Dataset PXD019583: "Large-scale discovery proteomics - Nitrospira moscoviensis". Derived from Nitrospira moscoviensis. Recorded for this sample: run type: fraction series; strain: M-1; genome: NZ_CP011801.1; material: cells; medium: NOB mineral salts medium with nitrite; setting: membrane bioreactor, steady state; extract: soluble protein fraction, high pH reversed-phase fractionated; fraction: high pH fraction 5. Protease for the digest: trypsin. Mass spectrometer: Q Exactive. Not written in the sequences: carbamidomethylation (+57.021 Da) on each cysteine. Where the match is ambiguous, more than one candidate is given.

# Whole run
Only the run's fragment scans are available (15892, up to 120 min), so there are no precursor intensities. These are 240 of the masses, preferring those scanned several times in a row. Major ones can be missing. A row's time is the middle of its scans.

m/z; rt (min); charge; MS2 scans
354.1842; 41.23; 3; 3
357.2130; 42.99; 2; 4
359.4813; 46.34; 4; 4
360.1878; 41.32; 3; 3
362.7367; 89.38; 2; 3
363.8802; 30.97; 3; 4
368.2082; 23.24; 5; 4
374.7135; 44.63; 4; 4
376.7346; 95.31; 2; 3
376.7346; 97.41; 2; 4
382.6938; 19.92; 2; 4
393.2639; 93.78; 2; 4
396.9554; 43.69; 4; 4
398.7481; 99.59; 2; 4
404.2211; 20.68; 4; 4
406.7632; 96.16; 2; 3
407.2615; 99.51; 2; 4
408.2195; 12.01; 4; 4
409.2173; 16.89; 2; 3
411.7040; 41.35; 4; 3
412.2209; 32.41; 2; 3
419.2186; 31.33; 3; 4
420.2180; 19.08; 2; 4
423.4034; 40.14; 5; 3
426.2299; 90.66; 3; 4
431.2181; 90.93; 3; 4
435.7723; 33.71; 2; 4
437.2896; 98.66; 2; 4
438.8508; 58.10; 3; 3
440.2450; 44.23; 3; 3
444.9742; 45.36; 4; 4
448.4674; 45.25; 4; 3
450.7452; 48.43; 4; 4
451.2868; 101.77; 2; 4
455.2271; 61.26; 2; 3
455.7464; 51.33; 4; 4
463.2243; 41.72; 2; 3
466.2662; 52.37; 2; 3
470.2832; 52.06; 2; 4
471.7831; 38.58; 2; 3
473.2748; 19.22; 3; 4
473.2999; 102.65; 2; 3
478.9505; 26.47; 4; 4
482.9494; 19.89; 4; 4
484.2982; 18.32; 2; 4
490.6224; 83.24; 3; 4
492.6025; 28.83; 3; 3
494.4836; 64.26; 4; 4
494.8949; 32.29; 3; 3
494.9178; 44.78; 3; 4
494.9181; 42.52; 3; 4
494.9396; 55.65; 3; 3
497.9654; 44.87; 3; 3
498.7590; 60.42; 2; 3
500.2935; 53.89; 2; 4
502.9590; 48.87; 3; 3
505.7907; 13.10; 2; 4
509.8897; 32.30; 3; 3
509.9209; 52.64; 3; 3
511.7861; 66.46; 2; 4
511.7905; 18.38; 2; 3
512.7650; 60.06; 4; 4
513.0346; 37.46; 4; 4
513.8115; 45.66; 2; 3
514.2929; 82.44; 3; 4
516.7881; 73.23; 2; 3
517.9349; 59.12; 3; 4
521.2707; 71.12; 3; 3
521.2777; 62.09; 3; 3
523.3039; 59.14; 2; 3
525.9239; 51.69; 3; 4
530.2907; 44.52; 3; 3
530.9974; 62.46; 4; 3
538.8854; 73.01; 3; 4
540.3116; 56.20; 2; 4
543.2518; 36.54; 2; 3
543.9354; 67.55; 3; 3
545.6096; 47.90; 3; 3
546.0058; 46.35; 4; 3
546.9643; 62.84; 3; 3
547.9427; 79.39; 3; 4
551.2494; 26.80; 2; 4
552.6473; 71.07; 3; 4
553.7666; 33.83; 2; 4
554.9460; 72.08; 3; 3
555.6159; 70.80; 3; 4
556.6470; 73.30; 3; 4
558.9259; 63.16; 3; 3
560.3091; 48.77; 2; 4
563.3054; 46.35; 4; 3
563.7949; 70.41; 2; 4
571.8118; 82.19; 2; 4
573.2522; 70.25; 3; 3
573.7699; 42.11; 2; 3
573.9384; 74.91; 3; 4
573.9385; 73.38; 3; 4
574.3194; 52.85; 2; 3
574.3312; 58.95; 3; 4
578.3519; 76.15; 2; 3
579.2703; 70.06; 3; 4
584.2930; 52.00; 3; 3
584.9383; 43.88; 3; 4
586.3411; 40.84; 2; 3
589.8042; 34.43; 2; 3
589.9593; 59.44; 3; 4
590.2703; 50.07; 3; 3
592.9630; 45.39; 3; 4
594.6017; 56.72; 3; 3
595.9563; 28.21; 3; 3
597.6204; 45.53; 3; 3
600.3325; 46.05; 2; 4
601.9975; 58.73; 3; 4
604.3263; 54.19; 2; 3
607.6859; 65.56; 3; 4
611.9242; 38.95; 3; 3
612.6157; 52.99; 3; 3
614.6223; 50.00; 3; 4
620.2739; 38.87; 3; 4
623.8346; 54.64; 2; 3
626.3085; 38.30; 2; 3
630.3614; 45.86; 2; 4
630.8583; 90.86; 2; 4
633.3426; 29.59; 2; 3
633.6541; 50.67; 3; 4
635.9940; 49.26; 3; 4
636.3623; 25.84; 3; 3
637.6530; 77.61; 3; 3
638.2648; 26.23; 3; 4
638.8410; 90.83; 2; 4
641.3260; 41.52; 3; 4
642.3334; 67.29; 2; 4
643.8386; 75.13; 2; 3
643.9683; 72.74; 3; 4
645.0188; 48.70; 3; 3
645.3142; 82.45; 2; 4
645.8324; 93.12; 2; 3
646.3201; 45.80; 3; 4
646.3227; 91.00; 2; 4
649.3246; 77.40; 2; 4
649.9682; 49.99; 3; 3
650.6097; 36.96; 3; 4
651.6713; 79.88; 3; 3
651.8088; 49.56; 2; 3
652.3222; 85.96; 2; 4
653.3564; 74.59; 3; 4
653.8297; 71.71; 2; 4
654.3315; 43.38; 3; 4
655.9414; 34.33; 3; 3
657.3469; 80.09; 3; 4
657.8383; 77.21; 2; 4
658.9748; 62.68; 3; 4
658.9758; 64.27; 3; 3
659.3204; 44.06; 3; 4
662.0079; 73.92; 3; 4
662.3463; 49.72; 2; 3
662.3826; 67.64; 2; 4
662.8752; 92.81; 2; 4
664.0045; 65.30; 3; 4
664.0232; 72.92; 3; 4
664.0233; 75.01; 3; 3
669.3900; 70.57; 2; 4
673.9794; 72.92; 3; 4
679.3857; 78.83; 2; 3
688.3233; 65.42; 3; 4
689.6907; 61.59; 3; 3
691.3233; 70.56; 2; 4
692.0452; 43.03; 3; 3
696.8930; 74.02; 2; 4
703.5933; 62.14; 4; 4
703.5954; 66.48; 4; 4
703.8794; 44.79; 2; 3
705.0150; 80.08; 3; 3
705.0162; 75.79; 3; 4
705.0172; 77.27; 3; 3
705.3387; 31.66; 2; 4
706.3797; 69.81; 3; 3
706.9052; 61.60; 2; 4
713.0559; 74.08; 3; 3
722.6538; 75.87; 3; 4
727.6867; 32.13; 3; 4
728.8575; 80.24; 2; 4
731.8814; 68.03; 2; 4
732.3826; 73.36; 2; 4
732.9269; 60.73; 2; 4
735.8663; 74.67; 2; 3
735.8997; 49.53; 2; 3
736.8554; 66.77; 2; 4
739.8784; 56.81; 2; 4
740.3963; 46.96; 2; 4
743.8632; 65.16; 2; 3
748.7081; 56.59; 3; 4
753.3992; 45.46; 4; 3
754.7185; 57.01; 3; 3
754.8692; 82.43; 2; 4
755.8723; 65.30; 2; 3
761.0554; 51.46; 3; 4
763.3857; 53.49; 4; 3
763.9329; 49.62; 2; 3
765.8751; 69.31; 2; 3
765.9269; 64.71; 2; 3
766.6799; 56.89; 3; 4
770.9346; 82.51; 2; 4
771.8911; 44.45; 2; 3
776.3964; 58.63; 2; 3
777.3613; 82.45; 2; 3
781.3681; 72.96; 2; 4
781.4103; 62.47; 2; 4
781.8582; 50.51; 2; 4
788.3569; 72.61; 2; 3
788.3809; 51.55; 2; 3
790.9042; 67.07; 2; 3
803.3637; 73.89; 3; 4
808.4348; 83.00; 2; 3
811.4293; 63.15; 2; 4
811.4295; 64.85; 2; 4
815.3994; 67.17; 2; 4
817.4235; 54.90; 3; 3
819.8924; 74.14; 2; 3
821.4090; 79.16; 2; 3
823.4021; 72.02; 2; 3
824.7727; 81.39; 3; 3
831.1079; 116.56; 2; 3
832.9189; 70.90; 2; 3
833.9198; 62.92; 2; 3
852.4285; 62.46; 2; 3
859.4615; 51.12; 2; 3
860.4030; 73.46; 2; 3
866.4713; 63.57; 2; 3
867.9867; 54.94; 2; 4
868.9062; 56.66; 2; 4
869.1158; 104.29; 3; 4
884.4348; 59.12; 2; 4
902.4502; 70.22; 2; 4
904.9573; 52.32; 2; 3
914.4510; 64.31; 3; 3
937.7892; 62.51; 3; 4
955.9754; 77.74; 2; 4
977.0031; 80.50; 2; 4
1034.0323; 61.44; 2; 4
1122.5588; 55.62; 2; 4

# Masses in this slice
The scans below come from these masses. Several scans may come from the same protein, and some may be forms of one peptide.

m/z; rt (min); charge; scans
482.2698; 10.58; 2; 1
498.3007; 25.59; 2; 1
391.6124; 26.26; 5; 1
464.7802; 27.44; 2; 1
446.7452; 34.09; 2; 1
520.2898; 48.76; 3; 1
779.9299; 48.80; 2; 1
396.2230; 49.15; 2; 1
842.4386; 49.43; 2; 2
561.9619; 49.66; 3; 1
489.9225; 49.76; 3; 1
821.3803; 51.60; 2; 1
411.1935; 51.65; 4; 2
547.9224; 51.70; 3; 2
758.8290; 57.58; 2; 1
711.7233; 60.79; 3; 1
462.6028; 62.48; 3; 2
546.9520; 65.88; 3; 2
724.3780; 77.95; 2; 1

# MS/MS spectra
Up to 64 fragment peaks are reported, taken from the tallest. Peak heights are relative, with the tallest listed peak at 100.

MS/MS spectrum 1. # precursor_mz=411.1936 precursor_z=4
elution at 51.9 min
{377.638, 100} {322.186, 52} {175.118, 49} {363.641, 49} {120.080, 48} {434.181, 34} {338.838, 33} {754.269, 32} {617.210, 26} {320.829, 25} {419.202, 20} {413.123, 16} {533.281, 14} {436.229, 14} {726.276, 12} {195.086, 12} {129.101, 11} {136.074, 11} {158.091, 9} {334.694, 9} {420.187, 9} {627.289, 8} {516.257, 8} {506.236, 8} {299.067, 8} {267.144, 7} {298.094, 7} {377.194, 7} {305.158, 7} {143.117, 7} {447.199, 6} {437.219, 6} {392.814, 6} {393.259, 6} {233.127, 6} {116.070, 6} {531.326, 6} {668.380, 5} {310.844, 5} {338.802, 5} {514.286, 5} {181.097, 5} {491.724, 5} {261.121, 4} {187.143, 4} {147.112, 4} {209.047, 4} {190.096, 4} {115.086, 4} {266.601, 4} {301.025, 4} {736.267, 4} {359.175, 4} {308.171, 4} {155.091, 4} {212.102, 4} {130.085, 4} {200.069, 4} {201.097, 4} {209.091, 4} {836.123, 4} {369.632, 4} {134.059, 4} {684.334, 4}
Interpretation: HCDFGHIIEPNFR
Chance of being right: 99%
Peak annotations:
120.080	immonium F
158.091	y1-NH3+
175.118	y1+
195.086	internal-GH
212.102	internal-PN
267.144	y4++
298.094	b2+
305.158	y2-NH3+
308.171	internal-GHI
322.186	y2+
377.638	b6++
413.123	b3+
419.202	y3-NH3+
434.181	b7++
436.229	y3+
516.257	y4-NH3+
533.281	y4+
617.210	b5+
726.276	a6+
754.269	b6+

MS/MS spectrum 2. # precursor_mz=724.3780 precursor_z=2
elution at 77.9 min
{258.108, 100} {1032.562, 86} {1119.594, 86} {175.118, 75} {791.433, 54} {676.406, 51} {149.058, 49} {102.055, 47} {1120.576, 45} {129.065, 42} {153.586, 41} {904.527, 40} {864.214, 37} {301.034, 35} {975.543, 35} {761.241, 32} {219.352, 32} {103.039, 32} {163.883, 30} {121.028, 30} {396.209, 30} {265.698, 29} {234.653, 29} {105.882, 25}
Interpretation: AGEASGALDQILFR
Chance of being right: 99%
Peak annotations:
102.055	immonium E
129.065	b2+
175.118	y1+
258.108	b3+
676.406	y5+
791.433	y6+
904.527	y7+
975.543	y8+
1032.562	y9+
1119.594	y10+

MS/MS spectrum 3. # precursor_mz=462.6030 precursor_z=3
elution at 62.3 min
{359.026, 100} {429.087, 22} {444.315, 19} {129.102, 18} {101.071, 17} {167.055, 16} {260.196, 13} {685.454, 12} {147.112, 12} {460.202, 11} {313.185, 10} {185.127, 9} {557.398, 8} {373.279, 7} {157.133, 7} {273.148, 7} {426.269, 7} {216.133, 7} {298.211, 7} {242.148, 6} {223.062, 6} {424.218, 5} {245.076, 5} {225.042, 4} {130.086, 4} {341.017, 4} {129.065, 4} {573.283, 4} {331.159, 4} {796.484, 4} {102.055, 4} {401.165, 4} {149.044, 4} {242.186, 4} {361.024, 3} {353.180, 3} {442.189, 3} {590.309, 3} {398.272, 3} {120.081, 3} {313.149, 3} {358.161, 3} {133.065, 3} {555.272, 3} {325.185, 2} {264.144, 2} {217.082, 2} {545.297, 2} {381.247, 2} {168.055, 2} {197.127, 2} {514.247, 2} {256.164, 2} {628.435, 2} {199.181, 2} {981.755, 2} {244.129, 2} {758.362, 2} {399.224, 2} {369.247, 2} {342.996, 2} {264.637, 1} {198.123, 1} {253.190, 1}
Interpretation: SKDELQGAIALLK
Chance of being right: 99%
Peak annotations:
101.071	immonium Q
102.055	immonium E
129.102	y1-H2O+
130.086	y1-NH3+
147.112	y1+
198.123	b2-H2O+
216.133	b2+
242.148	internal-GAI
242.186	y2-H2O+
256.164	internal-AIA
260.196	y2+
298.211	internal-IAL
313.149	b3-H2O+
313.185	internal-GAIA
331.159	b3+
358.161	internal-DEL
369.247	internal-AIAL
373.279	y3+
442.189	b4-H2O+
444.315	y4+
460.202	b4+
555.272	b5-H2O+
557.398	y5+
573.283	b5+
628.435	y6+
685.454	y7+
758.362	b7+
796.484	y8-NH3+

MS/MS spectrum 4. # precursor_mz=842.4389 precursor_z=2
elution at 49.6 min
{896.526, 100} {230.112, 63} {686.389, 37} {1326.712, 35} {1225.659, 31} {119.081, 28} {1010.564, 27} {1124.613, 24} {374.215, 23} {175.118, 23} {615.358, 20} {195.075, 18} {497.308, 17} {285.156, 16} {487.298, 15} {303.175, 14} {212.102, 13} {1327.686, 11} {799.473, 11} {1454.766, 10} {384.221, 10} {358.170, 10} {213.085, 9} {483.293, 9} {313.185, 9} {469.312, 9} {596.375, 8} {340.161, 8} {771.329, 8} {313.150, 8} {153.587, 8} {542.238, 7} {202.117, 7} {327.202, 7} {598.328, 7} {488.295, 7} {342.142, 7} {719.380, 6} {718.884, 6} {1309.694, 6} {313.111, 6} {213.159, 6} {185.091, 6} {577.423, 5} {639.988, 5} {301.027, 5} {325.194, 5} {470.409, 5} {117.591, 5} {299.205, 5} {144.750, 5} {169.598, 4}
Interpretation: TQQTTNNPIAQLAQR
Chance of being right: 99%
Peak annotations:
175.118	y1+
202.117	a2+
212.102	b2-H2O+
213.085	b2-NH3+
230.112	b2+
303.175	y2+
313.185	internal-IAQ
340.161	b3-H2O+
358.170	b3+
374.215	y3+
384.221	internal-AQLA
487.298	y4+
598.328	y5-NH3+
615.358	y5+
686.389	y6+
718.884	y13-H2O++
719.380	y13-NH3++
771.329	b7-NH3+
799.473	y7+
896.526	y8+
1010.564	y9+
1124.613	y10+
1225.659	y11+
1309.694	y12-NH3+
1326.712	y12+
1454.766	y13+

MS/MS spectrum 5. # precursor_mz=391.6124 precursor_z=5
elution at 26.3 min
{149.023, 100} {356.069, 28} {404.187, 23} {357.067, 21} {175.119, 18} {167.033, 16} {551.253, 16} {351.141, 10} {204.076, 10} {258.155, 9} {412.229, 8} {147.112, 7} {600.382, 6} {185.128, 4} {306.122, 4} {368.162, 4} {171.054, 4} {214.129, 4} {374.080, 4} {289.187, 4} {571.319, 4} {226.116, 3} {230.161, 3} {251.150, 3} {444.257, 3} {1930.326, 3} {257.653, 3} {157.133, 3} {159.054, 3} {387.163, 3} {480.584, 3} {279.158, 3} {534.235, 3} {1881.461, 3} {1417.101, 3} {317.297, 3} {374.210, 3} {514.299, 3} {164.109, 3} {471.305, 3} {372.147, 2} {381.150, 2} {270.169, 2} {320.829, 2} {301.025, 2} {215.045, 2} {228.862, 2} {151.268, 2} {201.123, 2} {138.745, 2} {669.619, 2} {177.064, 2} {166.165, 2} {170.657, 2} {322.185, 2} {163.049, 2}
Interpretation: unassigned

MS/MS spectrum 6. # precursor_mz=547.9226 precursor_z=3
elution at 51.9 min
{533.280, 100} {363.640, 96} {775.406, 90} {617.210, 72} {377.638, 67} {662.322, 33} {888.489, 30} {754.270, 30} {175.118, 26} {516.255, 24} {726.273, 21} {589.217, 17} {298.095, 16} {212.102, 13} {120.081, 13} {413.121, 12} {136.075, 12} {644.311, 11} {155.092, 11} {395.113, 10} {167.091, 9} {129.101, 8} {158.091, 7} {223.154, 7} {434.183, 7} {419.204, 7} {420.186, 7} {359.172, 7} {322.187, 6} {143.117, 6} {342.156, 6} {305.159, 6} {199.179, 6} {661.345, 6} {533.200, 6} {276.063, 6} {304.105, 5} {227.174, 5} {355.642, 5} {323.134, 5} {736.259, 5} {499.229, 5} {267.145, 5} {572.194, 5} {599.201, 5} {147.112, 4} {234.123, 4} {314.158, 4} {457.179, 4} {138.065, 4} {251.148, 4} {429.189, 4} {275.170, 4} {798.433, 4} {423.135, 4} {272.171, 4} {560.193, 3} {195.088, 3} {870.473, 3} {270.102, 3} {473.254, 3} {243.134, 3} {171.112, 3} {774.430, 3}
The same neutral mass as scan 1, in a different charge state and at about the same time. Shared peaks include scan 1's b5+, b6+, b6++, b7++, y1+, y2+, y4+ and y4++.
Interpretation: HCDFGHIIEPNFR
Chance of being right: 99%
Peak annotations:
120.081	immonium F
158.091	y1-NH3+
167.091	internal-GH-CO
175.118	y1+
195.088	internal-GH
199.179	internal-II-CO
212.102	internal-PN
223.154	internal-HI-CO
227.174	internal-II
243.134	internal-IE
251.148	internal-HI
267.145	y4++
270.102	a2+
276.063	internal-CD
298.095	b2+
305.159	y2-NH3+
322.187	y2+
342.156	internal-FGH
359.172	internal-PNF
377.638	b6++
395.113	b3-H2O+
413.121	b3+
419.204	y3-NH3+
434.183	b7++
457.179	internal-DFGH
516.255	y4-NH3+
533.280	y4+
560.193	b4+
589.217	a5+
599.201	b5-H2O+
617.210	b5+
644.311	y5-H2O+
662.322	y5+
726.273	a6+
736.259	b6-H2O+
754.270	b6+
775.406	y6+
870.473	y7-H2O+
888.489	y7+

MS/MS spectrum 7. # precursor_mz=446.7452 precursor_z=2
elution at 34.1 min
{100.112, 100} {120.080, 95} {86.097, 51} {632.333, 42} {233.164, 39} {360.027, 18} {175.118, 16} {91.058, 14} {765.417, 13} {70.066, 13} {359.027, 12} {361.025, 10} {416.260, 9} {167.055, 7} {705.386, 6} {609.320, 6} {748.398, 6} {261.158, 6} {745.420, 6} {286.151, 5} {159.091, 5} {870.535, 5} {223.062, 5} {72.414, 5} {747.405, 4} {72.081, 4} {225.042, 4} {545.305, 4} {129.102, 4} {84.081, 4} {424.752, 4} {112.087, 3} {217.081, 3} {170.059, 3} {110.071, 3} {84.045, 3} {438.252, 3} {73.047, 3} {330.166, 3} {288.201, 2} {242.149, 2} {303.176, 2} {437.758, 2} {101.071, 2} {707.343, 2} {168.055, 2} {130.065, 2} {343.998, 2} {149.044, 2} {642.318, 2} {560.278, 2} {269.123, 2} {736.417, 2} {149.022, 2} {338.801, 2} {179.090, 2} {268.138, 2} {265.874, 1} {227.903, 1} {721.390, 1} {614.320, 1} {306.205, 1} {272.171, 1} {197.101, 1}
Interpretation: FLSEIQR
Chance of being right: 99%
Peak annotations:
84.045	immonium E-H2O
86.097	immonium L/I
101.071	immonium Q
112.087	immonium R-NH3
120.080	immonium F
175.118	y1+
217.081	internal-SE
233.164	a2+
242.149	internal-IQ
261.158	b2+
286.151	y2-NH3+
303.176	y2+
330.166	internal-LSE
416.260	y3+
545.305	y4+
614.320	y5-H2O+
632.333	y5+
745.420	y6+

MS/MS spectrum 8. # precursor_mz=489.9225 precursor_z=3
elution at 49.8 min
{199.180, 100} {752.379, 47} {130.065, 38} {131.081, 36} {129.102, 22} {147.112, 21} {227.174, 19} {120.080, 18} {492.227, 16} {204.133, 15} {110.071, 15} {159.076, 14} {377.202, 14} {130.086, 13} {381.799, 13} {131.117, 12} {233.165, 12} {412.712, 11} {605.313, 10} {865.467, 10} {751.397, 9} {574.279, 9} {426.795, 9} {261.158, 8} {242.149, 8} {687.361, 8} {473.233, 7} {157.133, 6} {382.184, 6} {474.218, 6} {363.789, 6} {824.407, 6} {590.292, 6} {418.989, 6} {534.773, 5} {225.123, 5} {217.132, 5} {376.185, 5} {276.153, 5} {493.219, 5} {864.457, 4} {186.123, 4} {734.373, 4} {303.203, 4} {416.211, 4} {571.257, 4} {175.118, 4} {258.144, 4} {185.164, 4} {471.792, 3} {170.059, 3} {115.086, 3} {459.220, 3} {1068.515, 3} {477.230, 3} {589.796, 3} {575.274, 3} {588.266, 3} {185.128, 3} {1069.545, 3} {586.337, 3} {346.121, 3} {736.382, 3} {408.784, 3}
Interpretation: SALQPFHLTGPDGK
Chance of being right: 99%
Peak annotations:
110.071	immonium H
120.080	immonium F
129.102	y1-H2O+
130.086	y1-NH3+
131.081	a2+
147.112	y1+
159.076	b2+
186.123	y2-H2O+
204.133	y2+
382.184	internal-PFH
412.712	y8++
416.211	y4+
473.233	y5+
534.773	y10++
574.279	y6+
589.796	y11-H2O++
590.292	y11-NH3++
687.361	y7+

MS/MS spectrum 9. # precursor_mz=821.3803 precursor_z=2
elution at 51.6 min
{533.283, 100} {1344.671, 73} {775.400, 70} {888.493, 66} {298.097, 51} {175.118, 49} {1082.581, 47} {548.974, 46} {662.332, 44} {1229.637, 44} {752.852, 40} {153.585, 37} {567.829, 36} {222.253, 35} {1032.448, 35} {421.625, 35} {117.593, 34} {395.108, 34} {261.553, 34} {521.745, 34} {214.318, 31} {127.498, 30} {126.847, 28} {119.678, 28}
The same neutral mass as scan 6, at another charge and at about the same time. The peaks in common include that scan's b2+, y1+, y4+, y5+, y6+ and y7+.
Interpretation: HCDFGHIIEPNFR
Chance of being right: 99%
Peak annotations:
175.118	y1+
298.097	b2+
395.108	b3-H2O+
533.283	y4+
662.332	y5+
752.852	y12++
775.400	y6+
888.493	y7+
1082.581	y9+
1229.637	y10+
1344.671	y11+

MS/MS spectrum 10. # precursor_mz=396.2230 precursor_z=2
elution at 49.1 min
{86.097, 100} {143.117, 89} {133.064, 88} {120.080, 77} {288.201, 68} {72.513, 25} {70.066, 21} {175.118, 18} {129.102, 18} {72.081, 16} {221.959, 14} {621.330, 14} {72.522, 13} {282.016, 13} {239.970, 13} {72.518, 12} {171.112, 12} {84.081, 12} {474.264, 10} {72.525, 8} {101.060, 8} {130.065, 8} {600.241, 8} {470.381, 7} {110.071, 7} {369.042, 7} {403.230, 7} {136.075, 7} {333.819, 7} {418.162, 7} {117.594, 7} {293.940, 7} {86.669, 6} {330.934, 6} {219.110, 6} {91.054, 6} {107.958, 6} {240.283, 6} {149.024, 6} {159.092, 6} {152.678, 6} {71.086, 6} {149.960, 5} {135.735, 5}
Interpretation: GLFADIR
Chance of being right: 99%
Peak annotations:
86.097	immonium L/I
120.080	immonium F
143.117	a2+
171.112	b2+
175.118	y1+
219.110	internal-FA
288.201	y2+
403.230	y3+
474.264	y4+
621.330	y5+

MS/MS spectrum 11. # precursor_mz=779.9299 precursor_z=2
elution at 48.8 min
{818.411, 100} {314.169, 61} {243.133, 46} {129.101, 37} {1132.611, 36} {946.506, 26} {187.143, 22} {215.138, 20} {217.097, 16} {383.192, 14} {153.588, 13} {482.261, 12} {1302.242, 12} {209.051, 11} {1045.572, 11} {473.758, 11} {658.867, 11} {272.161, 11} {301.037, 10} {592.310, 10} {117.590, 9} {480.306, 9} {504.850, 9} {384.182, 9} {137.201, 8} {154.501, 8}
Interpretation: LEALSVKPEFAAQR
Chance of being right: 99%
Peak annotations:
215.138	a2+
243.133	b2+
272.161	internal-ALS
314.169	b3+
473.758	y8++
658.867	y12++
818.411	y7+
946.506	y8+
1045.572	y9+
1132.611	y10+

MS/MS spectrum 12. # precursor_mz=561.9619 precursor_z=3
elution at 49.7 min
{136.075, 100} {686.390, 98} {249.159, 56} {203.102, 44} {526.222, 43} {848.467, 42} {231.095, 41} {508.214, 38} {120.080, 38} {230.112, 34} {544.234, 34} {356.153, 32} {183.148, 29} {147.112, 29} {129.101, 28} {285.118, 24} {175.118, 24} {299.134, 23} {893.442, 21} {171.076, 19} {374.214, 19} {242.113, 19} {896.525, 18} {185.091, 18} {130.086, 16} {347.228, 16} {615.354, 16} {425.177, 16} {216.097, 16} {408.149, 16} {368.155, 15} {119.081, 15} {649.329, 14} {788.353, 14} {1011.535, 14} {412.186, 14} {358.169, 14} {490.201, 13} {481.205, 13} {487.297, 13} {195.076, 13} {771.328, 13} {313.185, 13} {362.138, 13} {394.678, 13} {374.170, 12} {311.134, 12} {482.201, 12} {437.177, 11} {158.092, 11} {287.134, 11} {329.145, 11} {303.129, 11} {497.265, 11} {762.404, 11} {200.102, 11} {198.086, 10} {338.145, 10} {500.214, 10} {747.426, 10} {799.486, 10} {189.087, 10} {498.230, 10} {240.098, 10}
Same neutral mass as scan 4, in a different charge state and at about the same time. Shared peaks include that scan's b2+, b3+, y1+, y3+, y4+, y5+, y6+ and y8+.
Interpretation: TQQTTNNPIAQLAQR
Chance of being right: 99%
Peak annotations:
158.092	y1-NH3+
175.118	y1+
230.112	b2+
313.185	internal-IAQ
358.169	b3+
374.214	y3+
487.297	y4+
615.354	y5+
686.390	y6+
771.328	b7-NH3+
788.353	b7+
896.525	y8+
Likely also present: LYTDTIASIK, 2+, precursor 562.81. Ions: y1+ 147.112, y3+ 347.228, y7+ 747.426, y8+ 848.467, y9+ 1011.535

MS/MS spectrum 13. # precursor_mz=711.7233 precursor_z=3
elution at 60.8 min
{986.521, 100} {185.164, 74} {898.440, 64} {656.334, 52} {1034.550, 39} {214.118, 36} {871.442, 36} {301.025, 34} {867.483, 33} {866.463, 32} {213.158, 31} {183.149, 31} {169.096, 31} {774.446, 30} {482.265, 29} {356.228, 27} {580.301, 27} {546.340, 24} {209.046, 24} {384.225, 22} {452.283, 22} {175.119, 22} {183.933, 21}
Interpretation: ALDRAEPLPALPDLDSGKVR
Chance of being right: 90%
Peak annotations:
175.119	y1+
482.265	b9++
546.340	y5+
656.334	b6+
774.446	y7+
866.463	b8+
986.521	y9+
1034.550	b10+

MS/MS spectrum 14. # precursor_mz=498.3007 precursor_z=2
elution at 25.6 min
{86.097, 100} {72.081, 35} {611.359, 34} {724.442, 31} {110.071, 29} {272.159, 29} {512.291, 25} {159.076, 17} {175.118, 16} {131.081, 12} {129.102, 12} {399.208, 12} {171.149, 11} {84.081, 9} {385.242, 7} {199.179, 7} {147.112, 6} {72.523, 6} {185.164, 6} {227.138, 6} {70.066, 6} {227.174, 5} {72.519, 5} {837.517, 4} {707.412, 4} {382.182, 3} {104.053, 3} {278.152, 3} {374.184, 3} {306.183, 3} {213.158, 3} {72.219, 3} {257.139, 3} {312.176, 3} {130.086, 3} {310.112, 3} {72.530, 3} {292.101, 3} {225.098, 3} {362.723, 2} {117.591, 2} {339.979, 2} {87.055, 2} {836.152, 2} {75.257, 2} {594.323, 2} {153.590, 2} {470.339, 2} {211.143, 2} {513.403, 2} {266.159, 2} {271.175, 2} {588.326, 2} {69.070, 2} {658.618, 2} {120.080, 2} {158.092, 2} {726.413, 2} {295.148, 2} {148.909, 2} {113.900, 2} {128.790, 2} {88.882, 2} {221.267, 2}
Interpretation: SAILVISHR
Chance of being right: 99%
Peak annotations:
72.081	immonium V
86.097	immonium L/I
110.071	immonium H
131.081	a2+
158.092	y1-NH3+
159.076	b2+
175.118	y1+
185.164	internal-LV-CO
199.179	internal-IL-CO
213.158	internal-LV
225.098	internal-SH
227.174	internal-IL
272.159	b3+
295.148	y2-NH3+
306.183	y5++
312.176	y2+
362.723	y6++
382.182	y3-NH3+
385.242	b4+
399.208	y3+
512.291	y4+
611.359	y5+
707.412	y6-NH3+
724.442	y6+

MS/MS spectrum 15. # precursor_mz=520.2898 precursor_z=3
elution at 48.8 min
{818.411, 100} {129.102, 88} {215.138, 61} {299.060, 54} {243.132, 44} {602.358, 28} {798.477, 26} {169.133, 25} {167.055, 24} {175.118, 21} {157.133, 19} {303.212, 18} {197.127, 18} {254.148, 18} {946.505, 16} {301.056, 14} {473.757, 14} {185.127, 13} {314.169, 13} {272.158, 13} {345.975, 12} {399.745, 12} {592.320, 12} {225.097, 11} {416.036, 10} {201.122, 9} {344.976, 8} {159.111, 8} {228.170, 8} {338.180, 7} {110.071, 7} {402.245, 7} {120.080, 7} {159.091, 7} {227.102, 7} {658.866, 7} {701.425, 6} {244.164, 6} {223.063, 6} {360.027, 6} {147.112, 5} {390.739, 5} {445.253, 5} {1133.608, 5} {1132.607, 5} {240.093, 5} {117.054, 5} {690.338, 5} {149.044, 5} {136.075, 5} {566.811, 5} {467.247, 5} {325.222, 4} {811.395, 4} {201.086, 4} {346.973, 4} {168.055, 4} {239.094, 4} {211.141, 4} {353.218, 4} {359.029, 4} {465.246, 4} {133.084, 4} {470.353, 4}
The same neutral mass as scan 11, in a different charge state and at about the same time. The peaks in common include scan 11's b2+, b3+, y7+, y8+, y8++, y10+ and y12++.
Interpretation: LEALSVKPEFAAQR
Chance of being right: 99%
Peak annotations:
120.080	immonium F
175.118	y1+
215.138	a2+
243.132	b2+
254.148	internal-ALS-H2O
272.158	internal-ALS
314.169	b3+
325.222	internal-VKP
445.253	y4+
465.246	y8-NH3++
473.757	y8++
566.811	y10++
592.320	y5+
658.866	y12++
818.411	y7+
946.505	y8+
1132.607	y10+
1133.608	y10+ 13C

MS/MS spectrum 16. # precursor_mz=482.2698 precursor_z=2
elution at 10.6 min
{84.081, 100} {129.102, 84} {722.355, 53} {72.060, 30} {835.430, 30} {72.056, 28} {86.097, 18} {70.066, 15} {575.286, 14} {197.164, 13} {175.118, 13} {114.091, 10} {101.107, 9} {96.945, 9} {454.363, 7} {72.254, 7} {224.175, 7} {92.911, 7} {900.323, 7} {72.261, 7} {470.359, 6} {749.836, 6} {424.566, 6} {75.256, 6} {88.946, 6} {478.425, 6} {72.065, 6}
Interpretation: KLFSQNAR
Chance of being right: 99%
Peak annotations:
84.081	immonium K-NH3
86.097	immonium L/I
101.107	a1+
175.118	y1+
224.175	b2-H2O+
575.286	y5+
722.355	y6+
835.430	y7+

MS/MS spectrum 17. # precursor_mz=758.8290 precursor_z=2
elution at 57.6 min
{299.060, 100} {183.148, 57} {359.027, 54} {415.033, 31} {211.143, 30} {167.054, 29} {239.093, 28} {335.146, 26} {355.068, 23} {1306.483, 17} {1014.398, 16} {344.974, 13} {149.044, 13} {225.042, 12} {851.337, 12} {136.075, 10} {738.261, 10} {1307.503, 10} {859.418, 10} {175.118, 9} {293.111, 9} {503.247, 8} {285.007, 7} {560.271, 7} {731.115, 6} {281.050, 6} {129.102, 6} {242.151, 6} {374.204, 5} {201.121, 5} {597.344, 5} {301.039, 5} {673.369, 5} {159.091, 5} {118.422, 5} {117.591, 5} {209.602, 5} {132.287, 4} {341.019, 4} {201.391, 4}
Interpretation: PIYEYLCQDCR
Chance of being right: 99%
Peak annotations:
136.075	immonium Y
175.118	y1+
183.148	a2+
211.143	b2+
335.146	y2+
374.204	b3+
503.247	b4+
738.261	y5+
851.337	y6+
1014.398	y7+

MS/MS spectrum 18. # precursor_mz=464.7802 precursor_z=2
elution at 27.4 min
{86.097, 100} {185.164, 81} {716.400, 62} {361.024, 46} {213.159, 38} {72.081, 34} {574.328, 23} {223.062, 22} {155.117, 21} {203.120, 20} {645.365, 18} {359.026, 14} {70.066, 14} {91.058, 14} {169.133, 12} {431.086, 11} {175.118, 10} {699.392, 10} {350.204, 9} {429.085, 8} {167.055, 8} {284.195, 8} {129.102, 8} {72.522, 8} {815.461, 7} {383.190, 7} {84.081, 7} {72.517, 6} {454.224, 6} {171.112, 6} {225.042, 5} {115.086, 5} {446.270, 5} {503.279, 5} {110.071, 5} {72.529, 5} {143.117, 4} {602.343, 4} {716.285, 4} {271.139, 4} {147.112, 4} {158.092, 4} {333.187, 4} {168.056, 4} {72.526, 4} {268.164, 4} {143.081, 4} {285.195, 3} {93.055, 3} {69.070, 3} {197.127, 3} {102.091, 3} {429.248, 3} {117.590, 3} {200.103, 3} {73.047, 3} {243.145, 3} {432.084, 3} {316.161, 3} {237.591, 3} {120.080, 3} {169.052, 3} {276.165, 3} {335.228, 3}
Interpretation: IVAAGALSAR
Chance of being right: 99%
Peak annotations:
72.081	immonium V
86.097	immonium L/I
115.086	internal-AA-CO
143.081	internal-AA
143.117	internal-VA-CO
158.092	y1-NH3+
171.112	internal-VA
175.118	y1+
185.164	a2+
200.103	internal-AAG
213.159	b2+
271.139	internal-AAGA
284.195	b3+
316.161	y3-NH3+
333.187	y3+
429.248	y4-NH3+
446.270	y4+
574.328	y6+
645.365	y7+
716.400	y8+
815.461	y9+

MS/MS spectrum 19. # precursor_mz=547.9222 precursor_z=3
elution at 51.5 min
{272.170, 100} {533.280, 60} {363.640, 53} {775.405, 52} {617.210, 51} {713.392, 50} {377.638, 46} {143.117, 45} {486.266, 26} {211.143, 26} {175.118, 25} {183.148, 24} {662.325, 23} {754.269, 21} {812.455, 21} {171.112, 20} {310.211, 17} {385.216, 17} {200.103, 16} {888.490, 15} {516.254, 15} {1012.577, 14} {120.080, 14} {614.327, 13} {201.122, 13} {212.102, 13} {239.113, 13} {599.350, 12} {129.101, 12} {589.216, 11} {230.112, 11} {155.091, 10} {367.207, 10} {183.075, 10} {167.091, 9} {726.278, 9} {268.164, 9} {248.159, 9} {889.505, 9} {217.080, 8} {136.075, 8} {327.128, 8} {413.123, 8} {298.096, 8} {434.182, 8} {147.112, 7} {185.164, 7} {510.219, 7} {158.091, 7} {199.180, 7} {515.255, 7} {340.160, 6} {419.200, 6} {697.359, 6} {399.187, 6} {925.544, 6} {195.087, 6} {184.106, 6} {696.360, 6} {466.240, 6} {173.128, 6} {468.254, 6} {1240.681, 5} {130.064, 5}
The same neutral mass as scan 1, in a different charge state and at about the same time. Shared peaks include scan 1's b2+, b3+, b5+, b6+, b6++, b7++, y1+ and y4+.
Interpretation: HCDFGHIIEPNFR
Chance of being right: 99%
Peak annotations:
120.080	immonium F
158.091	y1-NH3+
175.118	y1+
298.096	b2+
377.638	b6++
413.123	b3+
419.200	y3-NH3+
434.182	b7++
516.254	y4-NH3+
533.280	y4+
589.216	a5+
617.210	b5+
662.325	y5+
726.278	a6+
754.269	b6+
775.405	y6+
888.490	y7+

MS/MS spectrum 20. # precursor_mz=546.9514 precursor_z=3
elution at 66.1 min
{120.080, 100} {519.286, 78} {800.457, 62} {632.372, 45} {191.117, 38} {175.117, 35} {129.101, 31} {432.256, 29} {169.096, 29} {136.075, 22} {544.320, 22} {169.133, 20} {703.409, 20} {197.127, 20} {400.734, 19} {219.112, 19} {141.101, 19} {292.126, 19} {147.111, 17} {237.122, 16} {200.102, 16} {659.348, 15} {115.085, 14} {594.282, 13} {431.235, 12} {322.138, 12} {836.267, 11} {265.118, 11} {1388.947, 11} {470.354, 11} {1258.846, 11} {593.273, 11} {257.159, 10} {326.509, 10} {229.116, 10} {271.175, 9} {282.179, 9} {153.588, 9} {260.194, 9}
Interpretation: AFTYGAVEPALSGTVR
Chance of being right: 90%
Peak annotations:
120.080	immonium F
136.075	immonium Y
141.101	internal-PA-CO
169.096	internal-PA
175.117	y1+
191.117	a2+
219.112	b2+
229.116	internal-VE
237.122	internal-TY-CO
257.159	y2-NH3+
265.118	internal-TY
282.179	internal-PAL
292.126	internal-YGA
322.138	internal-TYG
400.734	y8++
432.256	y4+
519.286	y5+
593.273	b6-H2O+
632.372	y6+
703.409	y7+
800.457	y8+

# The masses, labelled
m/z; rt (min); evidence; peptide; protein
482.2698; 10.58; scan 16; KLFSQNAR; Methyltransferase type 11 domain-containing protein (A0A0K2GH13)
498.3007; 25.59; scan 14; SAILVISHR; Putative Regulatory protein, FmdB family (A0A0K2G8X6)
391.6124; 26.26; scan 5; unknown; -
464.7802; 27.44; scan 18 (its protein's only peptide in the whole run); IVAAGALSAR; Tetratricopeptide repeat protein (A0A0K2GBB6) (rests on one peptide)
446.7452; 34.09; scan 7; FLSEIQR; Methyltransferase type 11 domain-containing protein (A0A0K2GH13)
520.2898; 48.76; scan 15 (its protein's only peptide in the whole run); LEALSVKPEFAAQR; Uncharacterized protein (A0A0K2GGX9) (rests on one peptide)
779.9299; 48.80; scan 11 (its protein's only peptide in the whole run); LEALSVKPEFAAQR; Uncharacterized protein (A0A0K2GGX9) (rests on one peptide)
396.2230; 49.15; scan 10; GLFADIR; gspF
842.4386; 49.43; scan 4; TQQTTNNPIAQLAQR; Uncharacterized protein (A0A0K2GB31)
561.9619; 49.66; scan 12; TQQTTNNPIAQLAQR; Uncharacterized protein (A0A0K2GB31)
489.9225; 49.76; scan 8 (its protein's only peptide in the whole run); SALQPFHLTGPDGK; Serine aminopeptidase S33 domain-containing protein (A0A0K2GKR5) (rests on one peptide)
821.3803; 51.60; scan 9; HCDFGHIIEPNFR; Uncharacterized protein (A0A0K2GB31)
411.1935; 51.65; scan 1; HCDFGHIIEPNFR; Uncharacterized protein (A0A0K2GB31)
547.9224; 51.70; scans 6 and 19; HCDFGHIIEPNFR; Uncharacterized protein (A0A0K2GB31)
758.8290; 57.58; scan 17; PIYEYLCQDCR; Putative Regulatory protein, FmdB family (A0A0K2G8X6)
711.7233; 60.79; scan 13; ALDRAEPLPALPDLDSGKVR; Uncharacterized protein (A0A0K2G7A8)
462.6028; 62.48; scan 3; SKDELQGAIALLK; Nucleotide-binding protein NITMOv2_0611 (A0A0K2G8W6)
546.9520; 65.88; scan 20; AFTYGAVEPALSGTVR; Nucleotide-binding protein NITMOv2_0611 (A0A0K2G8W6)
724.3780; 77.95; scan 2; AGEASGALDQILFR; gspF

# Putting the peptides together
- Scans 1, 4, 6, 9, 12 and 19: 2 peptides of Uncharacterized protein (NITMOv2_1370, A0A0K2GB31). These scans cover residues 52-66 and 136-148 of its 232 residues.
- Scans 2 and 10: 2 peptides of General secretion pathway protein F (gspF, A0A0K2GC48). These scans cover residues 108-114 and 144-157 of its 410 residues.
- Scans 3 and 20: 2 peptides of Nucleotide-binding protein NITMOv2_0611 (NITMOv2_0611, A0A0K2G8W6). These scans cover residues 81-96 and 139-151 of its 165 residues.
- Scans 7 and 16: 2 peptides of Methyltransferase type 11 domain-containing protein (NITMOv2_3505, A0A0K2GH13). These scans cover residues 99-105 and 232-239 of its 291 residues.
- Scans 14 and 17: 2 peptides of Putative Regulatory protein, FmdB family (NITMOv2_0963, A0A0K2G8X6). These scans cover residues 2-12 and 15-23 of its 117 residues.